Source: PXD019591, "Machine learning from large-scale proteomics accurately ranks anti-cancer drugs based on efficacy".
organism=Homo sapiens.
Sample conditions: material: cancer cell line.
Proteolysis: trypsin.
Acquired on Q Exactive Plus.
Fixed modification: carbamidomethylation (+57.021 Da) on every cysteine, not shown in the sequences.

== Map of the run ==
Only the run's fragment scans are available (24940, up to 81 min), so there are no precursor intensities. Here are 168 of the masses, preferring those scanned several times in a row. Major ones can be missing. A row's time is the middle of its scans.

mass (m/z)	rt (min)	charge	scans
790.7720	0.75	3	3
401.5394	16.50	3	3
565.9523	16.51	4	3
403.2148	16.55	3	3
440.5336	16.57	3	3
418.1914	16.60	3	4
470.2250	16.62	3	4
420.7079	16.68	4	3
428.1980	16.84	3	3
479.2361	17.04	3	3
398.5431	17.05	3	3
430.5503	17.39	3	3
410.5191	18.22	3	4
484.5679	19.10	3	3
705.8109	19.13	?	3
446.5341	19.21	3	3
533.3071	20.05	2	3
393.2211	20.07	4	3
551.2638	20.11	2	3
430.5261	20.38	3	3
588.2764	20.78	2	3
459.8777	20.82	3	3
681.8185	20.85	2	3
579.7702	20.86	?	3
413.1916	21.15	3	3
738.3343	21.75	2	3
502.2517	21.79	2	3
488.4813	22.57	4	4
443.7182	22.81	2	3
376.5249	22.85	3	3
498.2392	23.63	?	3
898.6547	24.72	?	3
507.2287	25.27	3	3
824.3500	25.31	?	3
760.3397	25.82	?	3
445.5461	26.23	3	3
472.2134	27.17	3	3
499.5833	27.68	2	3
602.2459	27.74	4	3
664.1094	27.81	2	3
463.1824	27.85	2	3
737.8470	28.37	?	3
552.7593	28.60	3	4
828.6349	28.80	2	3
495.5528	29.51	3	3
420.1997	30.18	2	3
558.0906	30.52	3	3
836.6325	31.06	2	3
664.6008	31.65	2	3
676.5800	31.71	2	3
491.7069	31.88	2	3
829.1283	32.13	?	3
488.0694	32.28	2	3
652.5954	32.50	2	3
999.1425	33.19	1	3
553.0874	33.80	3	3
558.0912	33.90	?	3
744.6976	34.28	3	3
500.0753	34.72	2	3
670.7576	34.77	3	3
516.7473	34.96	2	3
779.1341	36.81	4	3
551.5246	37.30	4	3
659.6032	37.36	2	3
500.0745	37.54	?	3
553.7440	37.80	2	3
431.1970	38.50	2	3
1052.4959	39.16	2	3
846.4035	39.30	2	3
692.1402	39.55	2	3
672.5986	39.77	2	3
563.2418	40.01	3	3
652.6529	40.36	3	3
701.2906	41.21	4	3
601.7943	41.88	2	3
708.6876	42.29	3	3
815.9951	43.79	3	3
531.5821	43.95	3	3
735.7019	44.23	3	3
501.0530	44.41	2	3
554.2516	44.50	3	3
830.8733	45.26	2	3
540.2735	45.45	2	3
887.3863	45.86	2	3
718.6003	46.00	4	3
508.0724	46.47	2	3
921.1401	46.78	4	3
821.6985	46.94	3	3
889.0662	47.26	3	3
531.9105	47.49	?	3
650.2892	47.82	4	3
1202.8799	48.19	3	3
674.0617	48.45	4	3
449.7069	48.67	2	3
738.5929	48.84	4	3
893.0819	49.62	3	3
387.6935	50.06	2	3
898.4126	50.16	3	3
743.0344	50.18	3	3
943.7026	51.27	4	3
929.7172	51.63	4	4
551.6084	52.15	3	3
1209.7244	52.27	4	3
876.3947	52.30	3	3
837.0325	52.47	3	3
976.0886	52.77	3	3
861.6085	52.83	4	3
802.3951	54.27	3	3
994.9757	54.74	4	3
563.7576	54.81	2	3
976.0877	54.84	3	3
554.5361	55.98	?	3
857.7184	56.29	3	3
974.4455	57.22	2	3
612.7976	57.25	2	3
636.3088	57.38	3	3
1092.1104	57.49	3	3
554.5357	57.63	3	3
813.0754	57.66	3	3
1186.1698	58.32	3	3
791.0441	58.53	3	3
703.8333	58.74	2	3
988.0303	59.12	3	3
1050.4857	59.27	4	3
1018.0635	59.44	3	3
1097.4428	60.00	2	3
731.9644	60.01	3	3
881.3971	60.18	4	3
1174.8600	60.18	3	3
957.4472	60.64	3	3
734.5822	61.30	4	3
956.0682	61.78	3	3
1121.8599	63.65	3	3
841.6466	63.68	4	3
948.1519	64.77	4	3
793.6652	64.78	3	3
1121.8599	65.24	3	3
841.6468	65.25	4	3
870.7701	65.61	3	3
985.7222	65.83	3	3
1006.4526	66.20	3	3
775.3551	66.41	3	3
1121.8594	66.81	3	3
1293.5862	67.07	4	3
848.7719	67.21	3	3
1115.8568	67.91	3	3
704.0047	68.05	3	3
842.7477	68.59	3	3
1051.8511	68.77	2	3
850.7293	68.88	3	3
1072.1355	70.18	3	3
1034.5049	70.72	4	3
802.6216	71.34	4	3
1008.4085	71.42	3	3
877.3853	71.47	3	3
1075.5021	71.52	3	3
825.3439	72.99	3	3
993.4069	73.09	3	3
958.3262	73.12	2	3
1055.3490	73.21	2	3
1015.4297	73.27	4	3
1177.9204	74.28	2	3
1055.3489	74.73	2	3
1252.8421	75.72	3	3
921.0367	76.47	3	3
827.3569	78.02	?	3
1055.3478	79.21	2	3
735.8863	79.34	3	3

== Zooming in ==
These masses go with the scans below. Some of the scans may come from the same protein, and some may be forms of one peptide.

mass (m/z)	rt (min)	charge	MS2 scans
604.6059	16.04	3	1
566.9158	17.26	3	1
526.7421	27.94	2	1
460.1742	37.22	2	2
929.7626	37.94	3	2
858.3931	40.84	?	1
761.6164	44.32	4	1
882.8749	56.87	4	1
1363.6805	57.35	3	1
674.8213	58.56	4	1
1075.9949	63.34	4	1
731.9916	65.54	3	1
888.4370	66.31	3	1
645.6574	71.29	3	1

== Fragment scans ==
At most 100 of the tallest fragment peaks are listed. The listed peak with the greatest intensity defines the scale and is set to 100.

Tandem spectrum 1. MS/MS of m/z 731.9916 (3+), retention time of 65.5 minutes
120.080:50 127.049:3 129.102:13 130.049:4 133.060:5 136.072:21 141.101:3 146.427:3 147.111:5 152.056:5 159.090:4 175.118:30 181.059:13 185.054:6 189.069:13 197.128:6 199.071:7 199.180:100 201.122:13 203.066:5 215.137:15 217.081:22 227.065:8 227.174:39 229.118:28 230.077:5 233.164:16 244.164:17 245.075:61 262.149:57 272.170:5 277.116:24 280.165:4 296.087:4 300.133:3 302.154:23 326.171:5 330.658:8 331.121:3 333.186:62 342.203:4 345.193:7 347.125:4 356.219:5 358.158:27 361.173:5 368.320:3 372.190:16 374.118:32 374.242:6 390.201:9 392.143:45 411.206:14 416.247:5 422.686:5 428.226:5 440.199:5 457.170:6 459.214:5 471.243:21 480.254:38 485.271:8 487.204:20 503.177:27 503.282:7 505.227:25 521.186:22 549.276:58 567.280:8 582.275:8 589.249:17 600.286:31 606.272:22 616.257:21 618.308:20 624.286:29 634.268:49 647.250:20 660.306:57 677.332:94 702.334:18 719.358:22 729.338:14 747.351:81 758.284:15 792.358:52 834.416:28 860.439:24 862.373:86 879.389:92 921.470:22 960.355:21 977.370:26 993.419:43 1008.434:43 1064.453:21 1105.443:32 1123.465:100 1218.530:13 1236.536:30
Interpreted peaks: 120.080 (imm. F), 175.118 (y1), 185.054 (int SD-H2O), 199.071 (int ES-H2O), 199.180 (a2), 201.122 (int ID-CO), 203.066 (int SD), 217.081 (int ES), 227.065 (int ED-H2O), 227.174 (b2), 229.118 (int ID), 245.075 (int ED), 262.149 (y2), 277.116 (int EF), 331.121 (int SDQ), 333.186 (y3), 342.203 (int IID), 356.219 (b3), 358.158 (int IED), 372.190 (int EFI-H2O), 374.118 (int EDE), 374.242 (int FII), 390.201 (int EFI), 392.143 (int DEF), 440.199 (y8-H3PO4 2+), 471.243 (b4), 480.254 (y4), 487.204 (int IEDE), 503.282 (int EFII), 505.227 (int DEFI), 521.186 (int EDEF), 549.276 (y5-H3PO4), 582.275 (b5-H2O), 600.286 (b5), 647.250 (y5), 677.332 (y6-H3PO4), 719.358 (a6), 729.338 (b6-H2O), 747.351 (b6), 758.284 (y6-NH3), 792.358 (y7-H3PO4), 860.439 (b7), 862.373 (y14 2+), 879.389 (y8-H3PO4), 977.370 (y8), 1008.434 (y9-H3PO4), 1123.465 (y10-H3PO4), 1236.536 (y11-H3PO4)
Best match: LIEDEFIIDESDQS[Phospho]FASR
P(correct): 0.99
Other candidates: none found

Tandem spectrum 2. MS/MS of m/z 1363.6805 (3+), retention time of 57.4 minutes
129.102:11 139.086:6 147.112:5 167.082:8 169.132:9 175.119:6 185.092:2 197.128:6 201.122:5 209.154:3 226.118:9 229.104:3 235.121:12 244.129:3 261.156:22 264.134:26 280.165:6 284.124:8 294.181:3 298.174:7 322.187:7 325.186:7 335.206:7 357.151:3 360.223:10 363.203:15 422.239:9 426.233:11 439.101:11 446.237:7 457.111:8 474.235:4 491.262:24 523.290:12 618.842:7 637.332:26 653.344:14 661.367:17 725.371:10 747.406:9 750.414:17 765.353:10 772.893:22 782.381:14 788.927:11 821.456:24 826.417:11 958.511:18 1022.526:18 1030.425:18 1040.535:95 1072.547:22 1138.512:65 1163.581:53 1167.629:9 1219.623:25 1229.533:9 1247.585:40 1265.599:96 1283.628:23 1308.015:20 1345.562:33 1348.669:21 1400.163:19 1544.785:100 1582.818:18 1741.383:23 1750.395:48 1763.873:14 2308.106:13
Interpreted peaks: 129.102 (y1-H2O), 147.112 (y1), 167.082 (b2-H3PO4), 169.132 (int PV-CO), 185.092 (int PS), 197.128 (int PV), 201.122 (int VT), 226.118 (int QP), 235.121 (int PH), 244.129 (y2-NH3), 261.156 (y2), 264.134 (b3-H3PO4), 280.165 (int TPV-H2O), 294.181 (int PPV), 298.174 (int TPV), 322.187 (int HAI), 325.186 (int PVQ), 357.151 (int QNN), 360.223 (y3), 363.203 (b4-H3PO4), 422.239 (int PPVQ), 426.233 (int PSLQ), 491.262 (b5-H3PO4), 523.290 (y4), 618.842 (b12-H3PO4 2+), 637.332 (y5), 725.371 (b7-H3PO4), 747.406 (b15-H3PO4 2+), 750.414 (y6), 772.893 (y13 2+), 821.456 (y7), 826.417 (b8-H3PO4), 958.511 (y8), 1072.547 (y9), 1163.581 (y20 2+), 1219.623 (y10), 1308.015 (y36 3+), 1348.669 (y11), 1544.785 (y13), 1763.873 (b17)
Best match: S[Phospho]PPVQPHTPVTISLGTAPSLQNNQPVEFNHAINYVNK
P(correct): 0.85
Other candidates: SPPVQPHT[Phospho]PVTISLGTAPSLQNNQPVEFNHAINYVNK (0.10)

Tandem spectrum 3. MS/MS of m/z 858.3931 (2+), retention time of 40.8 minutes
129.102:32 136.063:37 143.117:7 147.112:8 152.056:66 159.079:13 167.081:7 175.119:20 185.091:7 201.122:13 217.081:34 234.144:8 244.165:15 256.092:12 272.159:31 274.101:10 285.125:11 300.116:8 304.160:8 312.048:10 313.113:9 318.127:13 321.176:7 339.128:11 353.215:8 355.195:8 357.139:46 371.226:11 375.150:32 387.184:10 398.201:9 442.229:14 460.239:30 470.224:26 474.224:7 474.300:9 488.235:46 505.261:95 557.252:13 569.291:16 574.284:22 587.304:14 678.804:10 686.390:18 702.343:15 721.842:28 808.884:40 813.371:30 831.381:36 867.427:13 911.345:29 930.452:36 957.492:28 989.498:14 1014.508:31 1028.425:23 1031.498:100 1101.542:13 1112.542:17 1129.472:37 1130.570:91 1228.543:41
Interpreted peaks: 129.102 (y1-H2O), 147.112 (y1), 167.081 (int PS-H2O), 185.091 (int PS), 201.122 (int VT), 217.081 (b2), 234.144 (y2), 256.092 (int DTG-H2O), 272.159 (int TGI), 274.101 (int DTG), 300.116 (b3-H2O), 318.127 (b3), 321.176 (y3), 357.139 (b4-H2O), 371.226 (int TGIV), 375.150 (b4), 387.184 (int DTGI), 460.239 (a5), 470.224 (b5-H2O), 488.235 (b5), 505.261 (y5), 569.291 (b6-H2O), 574.284 (y6-H3PO4), 587.304 (b6), 702.343 (y7-H3PO4), 831.381 (y8-H3PO4), 911.345 (y8-H2O), 930.452 (y9-H3PO4), 1028.425 (y9), 1031.498 (y10-H3PO4), 1129.472 (y10), 1130.570 (y11-H3PO4), 1228.543 (y11)
Best match: TDTGIVTVEQS[Phospho]PSSSK
P(correct): 0.99
Other candidates: none found

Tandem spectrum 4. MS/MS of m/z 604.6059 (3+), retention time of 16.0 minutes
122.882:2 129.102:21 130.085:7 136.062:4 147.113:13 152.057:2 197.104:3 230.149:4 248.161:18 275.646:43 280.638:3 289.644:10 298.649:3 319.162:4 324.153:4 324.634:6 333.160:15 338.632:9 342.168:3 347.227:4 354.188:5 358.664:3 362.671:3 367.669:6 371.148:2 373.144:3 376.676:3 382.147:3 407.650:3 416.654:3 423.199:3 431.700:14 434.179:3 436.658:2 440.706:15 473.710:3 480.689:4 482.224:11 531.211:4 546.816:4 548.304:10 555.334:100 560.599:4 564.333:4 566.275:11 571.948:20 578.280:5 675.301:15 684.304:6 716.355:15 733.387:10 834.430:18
Interpreted peaks: 129.102 (y1-H2O), 130.085 (y1-NH3), 147.113 (y1), 197.104 (b2-NH3), 230.149 (y2-H2O), 248.161 (y2), 289.644 (b6-H3PO4 2+), 333.160 (b7-H3PO4 2+), 338.632 (b6 2+), 347.227 (y3), 354.188 (b4-H3PO4), 373.144 (b7-H2O 2+), 376.676 (b8-H3PO4 2+), 382.147 (b7 2+), 440.706 (b9-H3PO4 2+), 480.689 (b9-H2O 2+), 531.211 (b10-H2O 2+), 548.304 (y6), 571.948 (precursor-H3PO4 3+), 578.280 (b6-H3PO4), 684.304 (b15-H3PO4 2+), 716.355 (y8-NH3), 733.387 (y8), 834.430 (y9)
Best match: GRAS[Phospho]SHSSQTQGGGSVTK
P(correct): 0.70
Other candidates: GRASS[Phospho]HSSQTQGGGSVTK (0.25)

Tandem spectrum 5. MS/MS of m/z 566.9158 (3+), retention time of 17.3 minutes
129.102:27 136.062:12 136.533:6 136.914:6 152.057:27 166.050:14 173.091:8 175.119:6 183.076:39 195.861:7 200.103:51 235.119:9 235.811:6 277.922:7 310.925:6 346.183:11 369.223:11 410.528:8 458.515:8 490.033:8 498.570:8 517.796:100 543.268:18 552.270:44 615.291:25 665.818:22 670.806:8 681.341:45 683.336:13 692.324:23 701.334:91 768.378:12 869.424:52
Interpreted peaks: nothing assigned
Best match: no peptide assigned

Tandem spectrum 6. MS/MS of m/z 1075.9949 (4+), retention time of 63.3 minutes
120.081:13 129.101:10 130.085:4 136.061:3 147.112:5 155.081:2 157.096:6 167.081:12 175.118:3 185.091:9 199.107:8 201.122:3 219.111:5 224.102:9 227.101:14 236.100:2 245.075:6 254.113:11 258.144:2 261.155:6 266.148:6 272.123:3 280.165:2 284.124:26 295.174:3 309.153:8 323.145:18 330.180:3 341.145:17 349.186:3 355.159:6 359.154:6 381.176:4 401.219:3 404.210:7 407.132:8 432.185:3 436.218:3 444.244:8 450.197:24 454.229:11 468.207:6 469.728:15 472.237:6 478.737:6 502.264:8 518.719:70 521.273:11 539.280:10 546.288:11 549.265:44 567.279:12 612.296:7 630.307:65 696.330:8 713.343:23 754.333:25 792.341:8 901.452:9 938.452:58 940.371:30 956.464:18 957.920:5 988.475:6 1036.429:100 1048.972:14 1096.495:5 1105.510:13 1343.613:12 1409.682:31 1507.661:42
Interpreted peaks: 120.081 (imm. F), 129.101 (y1-H2O), 130.085 (y1-NH3), 147.112 (y1), 155.081 (int PG), 157.096 (int PS-CO), 167.081 (int PS-H2O), 185.091 (int PS), 199.107 (int PT), 201.122 (int SL), 219.111 (b2), 227.101 (int PE), 245.075 (int ED), 254.113 (int PSS-H2O), 258.144 (y2-H2O), 272.123 (int PSS), 284.124 (int PEG), 355.159 (int PEQ), 359.154 (int PSSS), 381.176 (int PEGP), 404.210 (y3), 407.132 (int PQT[Phospho]), 468.207 (int PEGPS), 469.728 (y8-H3PO4 2+), 472.237 (int PSSSL), 502.264 (b5-H2O), 518.719 (y8 2+), 612.296 (y5-H2O), 630.307 (y5), 713.343 (y6-H3PO4), 754.333 (y13 2+), 901.452 (b8), 938.452 (y8-H3PO4), 957.920 (b18 2+), 988.475 (y19-H3PO4 2+), 1036.429 (y8), 1048.972 (b20-H2O 2+), 1105.510 (b21-H2O 2+), 1343.613 (b13), 1409.682 (y13-H3PO4), 1507.661 (y13)
Best match: FATSLPHFPGCAGPTEDELSLPEGPSVPSSSLPQT[Phospho]PEQEK
P(correct): 0.90
Other candidates: none found

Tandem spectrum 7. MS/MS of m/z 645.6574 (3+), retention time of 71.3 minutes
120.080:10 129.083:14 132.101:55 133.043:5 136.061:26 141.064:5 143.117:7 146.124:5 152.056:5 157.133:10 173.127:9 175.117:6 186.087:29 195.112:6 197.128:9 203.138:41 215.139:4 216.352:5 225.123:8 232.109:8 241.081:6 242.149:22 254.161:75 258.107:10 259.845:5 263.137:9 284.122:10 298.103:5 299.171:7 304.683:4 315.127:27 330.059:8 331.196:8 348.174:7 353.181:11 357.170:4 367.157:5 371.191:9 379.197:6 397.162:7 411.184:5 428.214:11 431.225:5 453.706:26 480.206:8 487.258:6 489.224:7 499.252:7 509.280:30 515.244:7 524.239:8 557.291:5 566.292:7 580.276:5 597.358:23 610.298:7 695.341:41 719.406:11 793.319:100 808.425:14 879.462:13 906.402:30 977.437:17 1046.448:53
Interpreted peaks: 132.101 (y1), 186.087 (int GQ), 203.138 (y2), 242.149 (int LQ), 254.161 (b2), 258.107 (int QE), 299.171 (int LGQ), 315.127 (int GQE), 331.196 (y3), 348.174 (b7-H3PO4 2+), 353.181 (int QEL-H2O), 371.191 (int QEL), 397.162 (b7 2+), 428.214 (int LGQE), 453.706 (b8 2+), 489.224 (b9 2+), 499.252 (int QELQ), 509.280 (b5-H3PO4), 580.276 (b11-H2O 2+), 695.341 (b7-H3PO4), 793.319 (b7), 808.425 (b8-H3PO4), 879.462 (b9-H3PO4), 906.402 (b8), 977.437 (b9)
Best match: RPSS[Phospho]VGELASLGQELQAI
P(correct): 0.50
Other candidates: RPS[Phospho]SVGELASLGQELQAI (0.40)

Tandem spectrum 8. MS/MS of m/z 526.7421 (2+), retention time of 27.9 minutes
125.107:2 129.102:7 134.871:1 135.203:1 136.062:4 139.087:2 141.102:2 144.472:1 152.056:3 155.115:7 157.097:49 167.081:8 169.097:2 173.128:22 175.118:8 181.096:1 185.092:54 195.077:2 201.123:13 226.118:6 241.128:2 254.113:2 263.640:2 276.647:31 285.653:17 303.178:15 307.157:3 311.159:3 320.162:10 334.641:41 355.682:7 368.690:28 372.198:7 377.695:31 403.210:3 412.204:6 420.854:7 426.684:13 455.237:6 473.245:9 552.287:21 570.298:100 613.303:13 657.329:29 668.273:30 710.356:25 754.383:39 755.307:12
Interpreted peaks: 157.097 (int SP-CO), 167.081 (int SP-H2O), 173.128 (a2), 175.118 (y1), 185.092 (int SP), 201.123 (b2), 285.653 (y5-H3PO4 2+), 303.178 (y2), 334.641 (y5 2+), 372.198 (y3-H3PO4), 377.695 (y7-H3PO4 2+), 426.684 (y7 2+), 473.245 (y4-H3PO4), 570.298 (y5-H3PO4), 657.329 (y6-H3PO4), 668.273 (y5), 754.383 (y7-H3PO4), 755.307 (y6)
Best match: LSPSPTS[Phospho]QR
P(correct): 0.95
Other candidates: LSPSPT[Phospho]SQR (0.05)

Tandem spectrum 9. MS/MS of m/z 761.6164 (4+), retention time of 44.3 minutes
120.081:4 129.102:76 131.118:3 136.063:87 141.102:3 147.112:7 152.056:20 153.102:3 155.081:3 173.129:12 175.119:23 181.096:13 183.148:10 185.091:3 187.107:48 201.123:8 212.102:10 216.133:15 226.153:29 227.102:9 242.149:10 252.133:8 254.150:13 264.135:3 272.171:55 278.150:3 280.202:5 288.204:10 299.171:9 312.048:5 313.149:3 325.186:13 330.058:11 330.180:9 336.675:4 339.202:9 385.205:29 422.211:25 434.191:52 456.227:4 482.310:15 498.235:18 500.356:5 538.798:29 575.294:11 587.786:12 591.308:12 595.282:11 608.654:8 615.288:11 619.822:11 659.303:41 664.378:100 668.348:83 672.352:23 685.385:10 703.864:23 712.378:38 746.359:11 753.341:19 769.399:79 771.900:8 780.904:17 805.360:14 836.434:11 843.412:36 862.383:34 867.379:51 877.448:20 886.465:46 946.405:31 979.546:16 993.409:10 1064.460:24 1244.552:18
Interpreted peaks: 175.119 (y1), 187.107 (b2), 272.171 (y2), 336.675 (y6-H3PO4 2+), 385.205 (y7-H3PO4 2+), 434.191 (y7 2+), 538.798 (y10-H3PO4 2+), 575.294 (y5-H3PO4), 587.786 (y10 2+), 672.352 (y6-H3PO4), 769.399 (y7-H3PO4), 771.900 (b15-H3PO4 2+), 867.379 (y7), 886.465 (b17-H3PO4 2+)
Best match: VSKPS[Phospho]QLQAHTPASQQTPPLPPYAS[Phospho]PR
P(correct): 0.60
Other candidates: VSKPSQLQAHTPASQQT[Phospho]PPLPPYAS[Phospho]PR (0.15); VSKPSQLQAHT[Phospho]PASQQTPPLPPYAS[Phospho]PR (0.10)

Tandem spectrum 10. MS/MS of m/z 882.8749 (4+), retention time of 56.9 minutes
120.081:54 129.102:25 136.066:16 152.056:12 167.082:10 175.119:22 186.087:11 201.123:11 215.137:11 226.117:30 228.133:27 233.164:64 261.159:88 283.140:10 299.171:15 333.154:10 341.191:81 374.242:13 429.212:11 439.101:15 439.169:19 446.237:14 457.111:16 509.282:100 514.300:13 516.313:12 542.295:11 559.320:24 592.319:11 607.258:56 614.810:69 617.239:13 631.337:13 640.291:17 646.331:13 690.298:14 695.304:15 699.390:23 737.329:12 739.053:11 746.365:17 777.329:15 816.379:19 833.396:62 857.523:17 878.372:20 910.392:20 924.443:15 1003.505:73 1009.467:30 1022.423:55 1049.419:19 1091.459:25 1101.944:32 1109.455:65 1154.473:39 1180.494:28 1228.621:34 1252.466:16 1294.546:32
Interpreted peaks: 175.119 (y1), 283.140 (int PQG), 299.171 (int QGL), 516.313 (y4), 614.810 (y11 2+), 631.337 (y5), 746.365 (y6), 816.379 (y7-NH3), 833.396 (y7), 878.372 (precursor-H2O 4+), 1003.505 (y9), 1101.944 (b19-H3PO4 2+), 1154.473 (b10-H3PO4), 1228.621 (y11), 1252.466 (b10)
Best match: [Acetyl]-MDVAES[Phospho]PERDPHSPEDEEQPQGLSDDDILR
P(correct): 0.80
Other candidates: [Acetyl]-MDVAESPERDPHS[Phospho]PEDEEQPQGLSDDDILR (0.10)

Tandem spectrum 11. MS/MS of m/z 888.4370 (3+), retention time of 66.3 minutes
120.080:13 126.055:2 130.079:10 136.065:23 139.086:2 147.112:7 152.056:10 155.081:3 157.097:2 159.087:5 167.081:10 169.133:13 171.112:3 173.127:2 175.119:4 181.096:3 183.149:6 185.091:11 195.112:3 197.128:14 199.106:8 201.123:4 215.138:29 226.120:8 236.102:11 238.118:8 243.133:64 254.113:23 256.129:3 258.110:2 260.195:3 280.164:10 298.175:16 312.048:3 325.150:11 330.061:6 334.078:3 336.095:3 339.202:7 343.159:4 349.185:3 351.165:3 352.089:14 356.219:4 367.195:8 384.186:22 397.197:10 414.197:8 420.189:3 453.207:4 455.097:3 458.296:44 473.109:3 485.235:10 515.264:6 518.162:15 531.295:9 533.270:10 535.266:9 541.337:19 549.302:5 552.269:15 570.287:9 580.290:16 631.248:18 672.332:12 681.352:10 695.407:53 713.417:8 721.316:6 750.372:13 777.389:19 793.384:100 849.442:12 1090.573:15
Interpreted peaks: 147.112 (y1), 155.081 (int PG), 157.097 (int PS-CO), 167.081 (int PS-H2O), 169.133 (int PV-CO), 171.112 (int TP-CO), 173.127 (int VT-CO), 181.096 (int TP-H2O), 185.091 (int PS), 197.128 (int PV), 199.106 (int TP), 201.123 (int VT), 215.138 (a2), 238.118 (int PTG-H2O), 243.133 (b2), 256.129 (int PTG), 260.195 (y2), 280.164 (int PVT-H2O), 298.175 (int PVT), 334.078 (int PSS[Phospho]-H2O), 336.095 (int PGT[Phospho]), 352.089 (int PSS[Phospho]), 356.219 (b3), 384.186 (int PTGQ), 397.197 (y7 2+), 458.296 (y4), 541.337 (y5-H3PO4), 570.287 (int PTGQSV), 580.290 (y11-H3PO4 2+), 672.332 (y13-H3PO4 2+), 695.407 (y7-H3PO4), 721.316 (y13 2+), 793.384 (y7), 1090.573 (y10)
Best match: IEIPVTPTGQSVPSS[Phospho]PSIPGT[Phospho]PTLK
P(correct): 0.75
Other candidates: IEIPVTPTGQSVPS[Phospho]SPSIPGT[Phospho]PTLK (0.10)

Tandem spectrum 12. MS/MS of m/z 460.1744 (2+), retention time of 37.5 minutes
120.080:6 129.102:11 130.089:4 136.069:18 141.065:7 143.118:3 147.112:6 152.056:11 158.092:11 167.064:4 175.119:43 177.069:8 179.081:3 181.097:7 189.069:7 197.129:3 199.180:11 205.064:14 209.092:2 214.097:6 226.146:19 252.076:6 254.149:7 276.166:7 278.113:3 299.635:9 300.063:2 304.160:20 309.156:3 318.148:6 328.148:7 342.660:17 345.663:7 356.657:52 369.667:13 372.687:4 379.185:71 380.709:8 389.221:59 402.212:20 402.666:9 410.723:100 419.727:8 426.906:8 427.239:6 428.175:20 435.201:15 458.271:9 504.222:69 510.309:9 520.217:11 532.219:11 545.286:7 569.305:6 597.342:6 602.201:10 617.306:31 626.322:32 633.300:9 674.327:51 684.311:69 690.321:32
Interpreted peaks: 141.065 (b2-CH4SO), 158.092 (y1-NH3), 175.119 (y1), 177.069 (a2), 205.064 (b2), 254.149 (b3-CH4SO), 304.160 (y2), 309.156 (y5-H3PO4 2+), 318.148 (b3), 428.175 (precursor-CH4SO 2+), 435.201 (y3), 504.222 (y4-H3PO4), 602.201 (y4), 617.306 (y5-H3PO4), 674.327 (y6-H3PO4)
Best match: M[Oxidation]GLS[Phospho]MER
P(correct): 0.99
Other candidates: none found

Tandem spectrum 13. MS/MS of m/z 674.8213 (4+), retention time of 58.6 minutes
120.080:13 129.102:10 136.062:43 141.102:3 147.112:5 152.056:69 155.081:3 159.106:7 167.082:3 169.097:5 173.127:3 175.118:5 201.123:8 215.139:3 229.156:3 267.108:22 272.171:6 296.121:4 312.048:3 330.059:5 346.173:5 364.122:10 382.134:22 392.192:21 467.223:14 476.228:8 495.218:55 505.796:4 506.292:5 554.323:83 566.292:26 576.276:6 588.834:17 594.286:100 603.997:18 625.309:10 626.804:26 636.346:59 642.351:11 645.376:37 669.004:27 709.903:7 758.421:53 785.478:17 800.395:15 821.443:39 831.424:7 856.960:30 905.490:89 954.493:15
Interpreted peaks: 120.080 (imm. F), 141.102 (int PA-CO), 169.097 (int PA), 175.118 (y1), 267.108 (b2), 272.171 (y2), 346.173 (b6 2+), 364.122 (b3-H2O), 382.134 (b3), 467.223 (a4), 495.218 (b4), 505.796 (y8 2+), 554.323 (y9 2+), 566.292 (a5), 576.276 (b5-H2O), 588.834 (y10-H3PO4 2+), 594.286 (b5), 645.376 (y11-H3PO4 2+), 709.903 (y12-H3PO4 2+), 758.421 (y13-H3PO4 2+), 785.478 (y6)
Best match: HEDLVPPAGS[Phospho]PELS[Phospho]PPQPLFRPR
P(correct): 0.99
Other candidates: none found

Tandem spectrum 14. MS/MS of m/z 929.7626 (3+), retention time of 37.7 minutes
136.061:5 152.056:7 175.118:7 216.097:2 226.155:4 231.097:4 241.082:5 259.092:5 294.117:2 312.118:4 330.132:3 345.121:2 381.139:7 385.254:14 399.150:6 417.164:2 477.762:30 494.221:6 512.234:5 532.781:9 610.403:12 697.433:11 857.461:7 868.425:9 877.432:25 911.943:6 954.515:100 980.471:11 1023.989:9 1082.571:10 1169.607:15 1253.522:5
Interpreted peaks: 175.118 (y1), 216.097 (int QS), 226.155 (int PK), 231.097 (a2), 241.082 (b2-H2O), 259.092 (b2), 312.118 (b3-H2O), 330.132 (b3), 345.121 (int PCS), 385.254 (y3), 399.150 (b4-H2O), 417.164 (b4), 477.762 (y8 2+), 512.234 (b5-H2O), 532.781 (y9-H2O 2+), 610.403 (y5), 697.433 (y6), 857.461 (y7), 868.425 (y16-H2O 2+), 877.432 (y16 2+), 911.943 (y17-H3PO4 2+), 954.515 (y8), 980.471 (y18-H3PO4 2+), 1023.989 (y19-H3PO4 2+), 1082.571 (y9), 1169.607 (y10)
Best match: EEASLLSHS[Phospho]PGTSNQSQPCSPKPIR
P(correct): 0.90
Other candidates: none found

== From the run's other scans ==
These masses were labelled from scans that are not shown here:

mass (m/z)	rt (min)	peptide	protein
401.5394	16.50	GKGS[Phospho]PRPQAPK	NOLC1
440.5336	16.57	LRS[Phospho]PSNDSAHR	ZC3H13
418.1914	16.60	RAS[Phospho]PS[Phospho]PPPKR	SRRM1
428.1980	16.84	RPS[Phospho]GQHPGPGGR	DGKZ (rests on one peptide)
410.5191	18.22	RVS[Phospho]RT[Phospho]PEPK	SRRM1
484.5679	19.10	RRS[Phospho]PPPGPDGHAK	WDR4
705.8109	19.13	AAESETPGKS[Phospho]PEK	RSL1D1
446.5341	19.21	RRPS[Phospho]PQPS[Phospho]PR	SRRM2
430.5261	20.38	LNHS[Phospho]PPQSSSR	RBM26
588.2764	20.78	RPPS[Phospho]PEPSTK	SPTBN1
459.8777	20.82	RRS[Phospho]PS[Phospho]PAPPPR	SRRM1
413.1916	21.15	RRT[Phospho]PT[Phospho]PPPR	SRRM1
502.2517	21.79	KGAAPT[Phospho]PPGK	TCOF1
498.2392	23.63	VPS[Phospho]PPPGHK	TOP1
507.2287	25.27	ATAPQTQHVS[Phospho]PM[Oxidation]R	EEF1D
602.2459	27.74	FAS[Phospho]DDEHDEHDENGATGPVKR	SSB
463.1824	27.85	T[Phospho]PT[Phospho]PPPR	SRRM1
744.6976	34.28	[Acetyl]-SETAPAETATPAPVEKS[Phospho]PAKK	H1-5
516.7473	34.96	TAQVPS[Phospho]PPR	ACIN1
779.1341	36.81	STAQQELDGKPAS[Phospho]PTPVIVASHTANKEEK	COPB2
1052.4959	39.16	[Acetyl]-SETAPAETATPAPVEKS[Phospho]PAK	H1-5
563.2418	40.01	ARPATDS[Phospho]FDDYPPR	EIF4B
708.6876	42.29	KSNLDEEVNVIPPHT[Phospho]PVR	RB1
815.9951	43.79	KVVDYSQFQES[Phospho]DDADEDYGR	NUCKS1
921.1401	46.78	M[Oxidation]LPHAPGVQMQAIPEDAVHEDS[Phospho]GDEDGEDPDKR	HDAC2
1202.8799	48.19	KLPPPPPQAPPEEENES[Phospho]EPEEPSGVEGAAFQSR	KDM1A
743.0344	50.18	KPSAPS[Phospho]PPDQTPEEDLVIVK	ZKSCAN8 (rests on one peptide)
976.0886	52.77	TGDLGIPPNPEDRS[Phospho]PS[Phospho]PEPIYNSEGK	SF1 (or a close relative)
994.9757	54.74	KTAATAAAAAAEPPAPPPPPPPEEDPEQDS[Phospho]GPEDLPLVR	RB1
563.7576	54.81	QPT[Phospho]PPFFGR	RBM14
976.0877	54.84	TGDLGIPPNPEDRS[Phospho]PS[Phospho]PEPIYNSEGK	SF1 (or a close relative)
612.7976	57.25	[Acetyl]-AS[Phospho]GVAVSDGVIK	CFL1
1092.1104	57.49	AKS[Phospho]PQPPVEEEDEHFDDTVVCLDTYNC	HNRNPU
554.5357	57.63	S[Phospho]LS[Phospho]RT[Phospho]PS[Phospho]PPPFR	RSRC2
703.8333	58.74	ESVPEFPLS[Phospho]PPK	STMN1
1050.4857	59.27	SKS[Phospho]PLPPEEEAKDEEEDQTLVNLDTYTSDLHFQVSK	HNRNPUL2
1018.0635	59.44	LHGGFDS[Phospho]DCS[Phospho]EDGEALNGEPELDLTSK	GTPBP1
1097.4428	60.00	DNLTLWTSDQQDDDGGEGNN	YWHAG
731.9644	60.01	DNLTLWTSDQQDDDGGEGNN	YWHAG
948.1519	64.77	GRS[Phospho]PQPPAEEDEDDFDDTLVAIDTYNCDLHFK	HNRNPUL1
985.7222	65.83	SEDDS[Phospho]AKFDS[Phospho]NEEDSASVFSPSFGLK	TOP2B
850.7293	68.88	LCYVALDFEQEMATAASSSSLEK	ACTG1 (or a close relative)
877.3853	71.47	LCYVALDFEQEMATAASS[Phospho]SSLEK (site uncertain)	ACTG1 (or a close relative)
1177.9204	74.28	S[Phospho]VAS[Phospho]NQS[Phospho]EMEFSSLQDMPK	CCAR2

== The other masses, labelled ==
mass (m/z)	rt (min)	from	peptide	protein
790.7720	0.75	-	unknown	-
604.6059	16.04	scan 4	GRAS[Phospho]SHSSQTQGGGSVTK (site uncertain)	LMNA
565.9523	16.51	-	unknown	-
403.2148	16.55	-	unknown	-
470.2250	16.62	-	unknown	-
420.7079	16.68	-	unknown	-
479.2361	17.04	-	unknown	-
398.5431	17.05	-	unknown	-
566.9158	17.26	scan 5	unknown	-
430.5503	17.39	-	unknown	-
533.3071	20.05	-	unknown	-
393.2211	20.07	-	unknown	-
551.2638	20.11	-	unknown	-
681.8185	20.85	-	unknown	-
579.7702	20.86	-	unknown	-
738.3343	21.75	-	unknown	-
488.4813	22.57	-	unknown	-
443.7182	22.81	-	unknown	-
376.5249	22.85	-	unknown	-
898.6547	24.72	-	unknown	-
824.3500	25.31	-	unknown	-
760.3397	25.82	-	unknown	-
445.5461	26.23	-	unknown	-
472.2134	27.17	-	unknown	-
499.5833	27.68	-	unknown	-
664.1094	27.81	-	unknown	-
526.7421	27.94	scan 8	LSPSPTS[Phospho]QR (site uncertain)	LMNA
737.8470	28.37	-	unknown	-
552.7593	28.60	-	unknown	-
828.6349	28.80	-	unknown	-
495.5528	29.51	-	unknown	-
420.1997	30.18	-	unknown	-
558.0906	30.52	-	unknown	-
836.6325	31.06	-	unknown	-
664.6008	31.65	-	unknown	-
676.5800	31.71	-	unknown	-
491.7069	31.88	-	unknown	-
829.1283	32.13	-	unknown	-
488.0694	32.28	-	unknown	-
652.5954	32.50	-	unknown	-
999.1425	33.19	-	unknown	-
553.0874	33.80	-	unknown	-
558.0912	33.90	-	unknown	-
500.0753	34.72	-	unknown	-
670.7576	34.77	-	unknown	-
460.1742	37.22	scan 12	M[Oxidation]GLS[Phospho]MER	HNRNPM
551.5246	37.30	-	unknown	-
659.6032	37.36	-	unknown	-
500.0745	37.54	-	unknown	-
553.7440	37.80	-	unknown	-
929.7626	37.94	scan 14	EEASLLSHS[Phospho]PGTSNQSQPCSPKPIR	PCIF1
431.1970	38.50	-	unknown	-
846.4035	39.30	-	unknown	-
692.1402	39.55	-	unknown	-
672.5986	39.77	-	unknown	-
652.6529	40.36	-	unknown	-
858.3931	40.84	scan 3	TDTGIVTVEQS[Phospho]PSSSK	BOD1L1
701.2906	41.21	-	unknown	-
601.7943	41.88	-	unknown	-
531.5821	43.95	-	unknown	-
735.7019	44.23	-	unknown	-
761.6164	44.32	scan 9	VSKPS[Phospho]QLQAHTPASQQTPPLPPYAS[Phospho]PR (site uncertain)	SIN3A
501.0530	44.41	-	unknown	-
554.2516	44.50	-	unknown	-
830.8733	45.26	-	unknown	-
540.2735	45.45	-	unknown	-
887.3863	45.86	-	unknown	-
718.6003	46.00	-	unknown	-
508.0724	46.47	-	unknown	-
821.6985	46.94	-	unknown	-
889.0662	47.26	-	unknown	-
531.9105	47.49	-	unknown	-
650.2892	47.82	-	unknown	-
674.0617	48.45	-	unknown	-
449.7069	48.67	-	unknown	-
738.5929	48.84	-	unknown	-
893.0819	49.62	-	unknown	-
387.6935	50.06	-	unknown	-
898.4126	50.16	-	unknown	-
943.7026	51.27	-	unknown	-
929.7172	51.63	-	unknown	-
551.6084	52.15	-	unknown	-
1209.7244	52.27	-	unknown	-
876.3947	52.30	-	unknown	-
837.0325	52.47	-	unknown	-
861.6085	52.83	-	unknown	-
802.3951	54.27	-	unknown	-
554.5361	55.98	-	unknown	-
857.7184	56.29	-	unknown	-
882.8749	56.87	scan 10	[Acetyl]-MDVAES[Phospho]PERDPHSPEDEEQPQGLSDDDILR (site uncertain)	ZC3H18
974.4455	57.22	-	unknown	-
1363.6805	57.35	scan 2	S[Phospho]PPVQPHTPVTISLGTAPSLQNNQPVEFNHAINYVNK (site uncertain)	SIN3A
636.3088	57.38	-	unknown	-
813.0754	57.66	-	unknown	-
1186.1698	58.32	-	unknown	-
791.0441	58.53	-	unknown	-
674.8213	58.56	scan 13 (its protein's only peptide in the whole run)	HEDLVPPAGS[Phospho]PELS[Phospho]PPQPLFRPR	SETD1B (rests on one peptide)
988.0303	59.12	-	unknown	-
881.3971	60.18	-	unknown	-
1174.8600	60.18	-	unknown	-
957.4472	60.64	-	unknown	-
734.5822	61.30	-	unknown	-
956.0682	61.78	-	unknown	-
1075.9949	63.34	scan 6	FATSLPHFPGCAGPTEDELSLPEGPSVPSSSLPQT[Phospho]PEQEK	WDR62
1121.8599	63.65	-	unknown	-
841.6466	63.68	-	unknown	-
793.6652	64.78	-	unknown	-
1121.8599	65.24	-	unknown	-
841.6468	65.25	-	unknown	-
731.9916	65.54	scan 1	LIEDEFIIDESDQS[Phospho]FASR	CENPC
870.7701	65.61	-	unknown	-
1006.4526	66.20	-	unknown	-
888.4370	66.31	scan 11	IEIPVTPTGQSVPSS[Phospho]PSIPGT[Phospho]PTLK (site uncertain)	PCIF1
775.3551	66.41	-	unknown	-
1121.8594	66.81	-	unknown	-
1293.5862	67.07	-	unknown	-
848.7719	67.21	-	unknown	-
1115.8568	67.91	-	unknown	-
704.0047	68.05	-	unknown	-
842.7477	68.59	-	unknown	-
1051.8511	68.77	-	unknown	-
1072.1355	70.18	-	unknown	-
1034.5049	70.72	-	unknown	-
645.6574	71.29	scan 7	RPSS[Phospho]VGELASLGQELQAI (site uncertain)	WDR62
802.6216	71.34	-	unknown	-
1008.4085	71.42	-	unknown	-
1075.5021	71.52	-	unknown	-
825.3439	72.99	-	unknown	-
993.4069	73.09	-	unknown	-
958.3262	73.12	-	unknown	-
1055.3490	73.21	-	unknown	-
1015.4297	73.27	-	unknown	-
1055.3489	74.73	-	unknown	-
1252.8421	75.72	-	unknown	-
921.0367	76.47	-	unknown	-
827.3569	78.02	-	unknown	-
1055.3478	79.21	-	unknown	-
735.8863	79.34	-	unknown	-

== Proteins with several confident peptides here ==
- Scans 2 and 9: 2 peptides of Paired amphipathic helix protein Sin3a (SIN3A, Q96ST3). These scans cover residues 250-313 of its 1273 residues.
- Scans 4 and 8: 2 peptides of Prelamin-A/C (LMNA, P02545). These scans cover residues 389-397 and 400-417 of its 664 residues.
- Scans 6 and 7: 2 peptides of WD repeat-containing protein 62 (WDR62, O43379). These scans cover residues 1019-1058 and 1246-1263 of its 1518 residues.
- Scans 11 and 14: 2 peptides of mRNA (2'-O-methyladenosine-N(6)-)-methyltransferase (PCIF1, Q9H4Z3). These scans cover residues 11-35 and 130-154 of its 704 residues.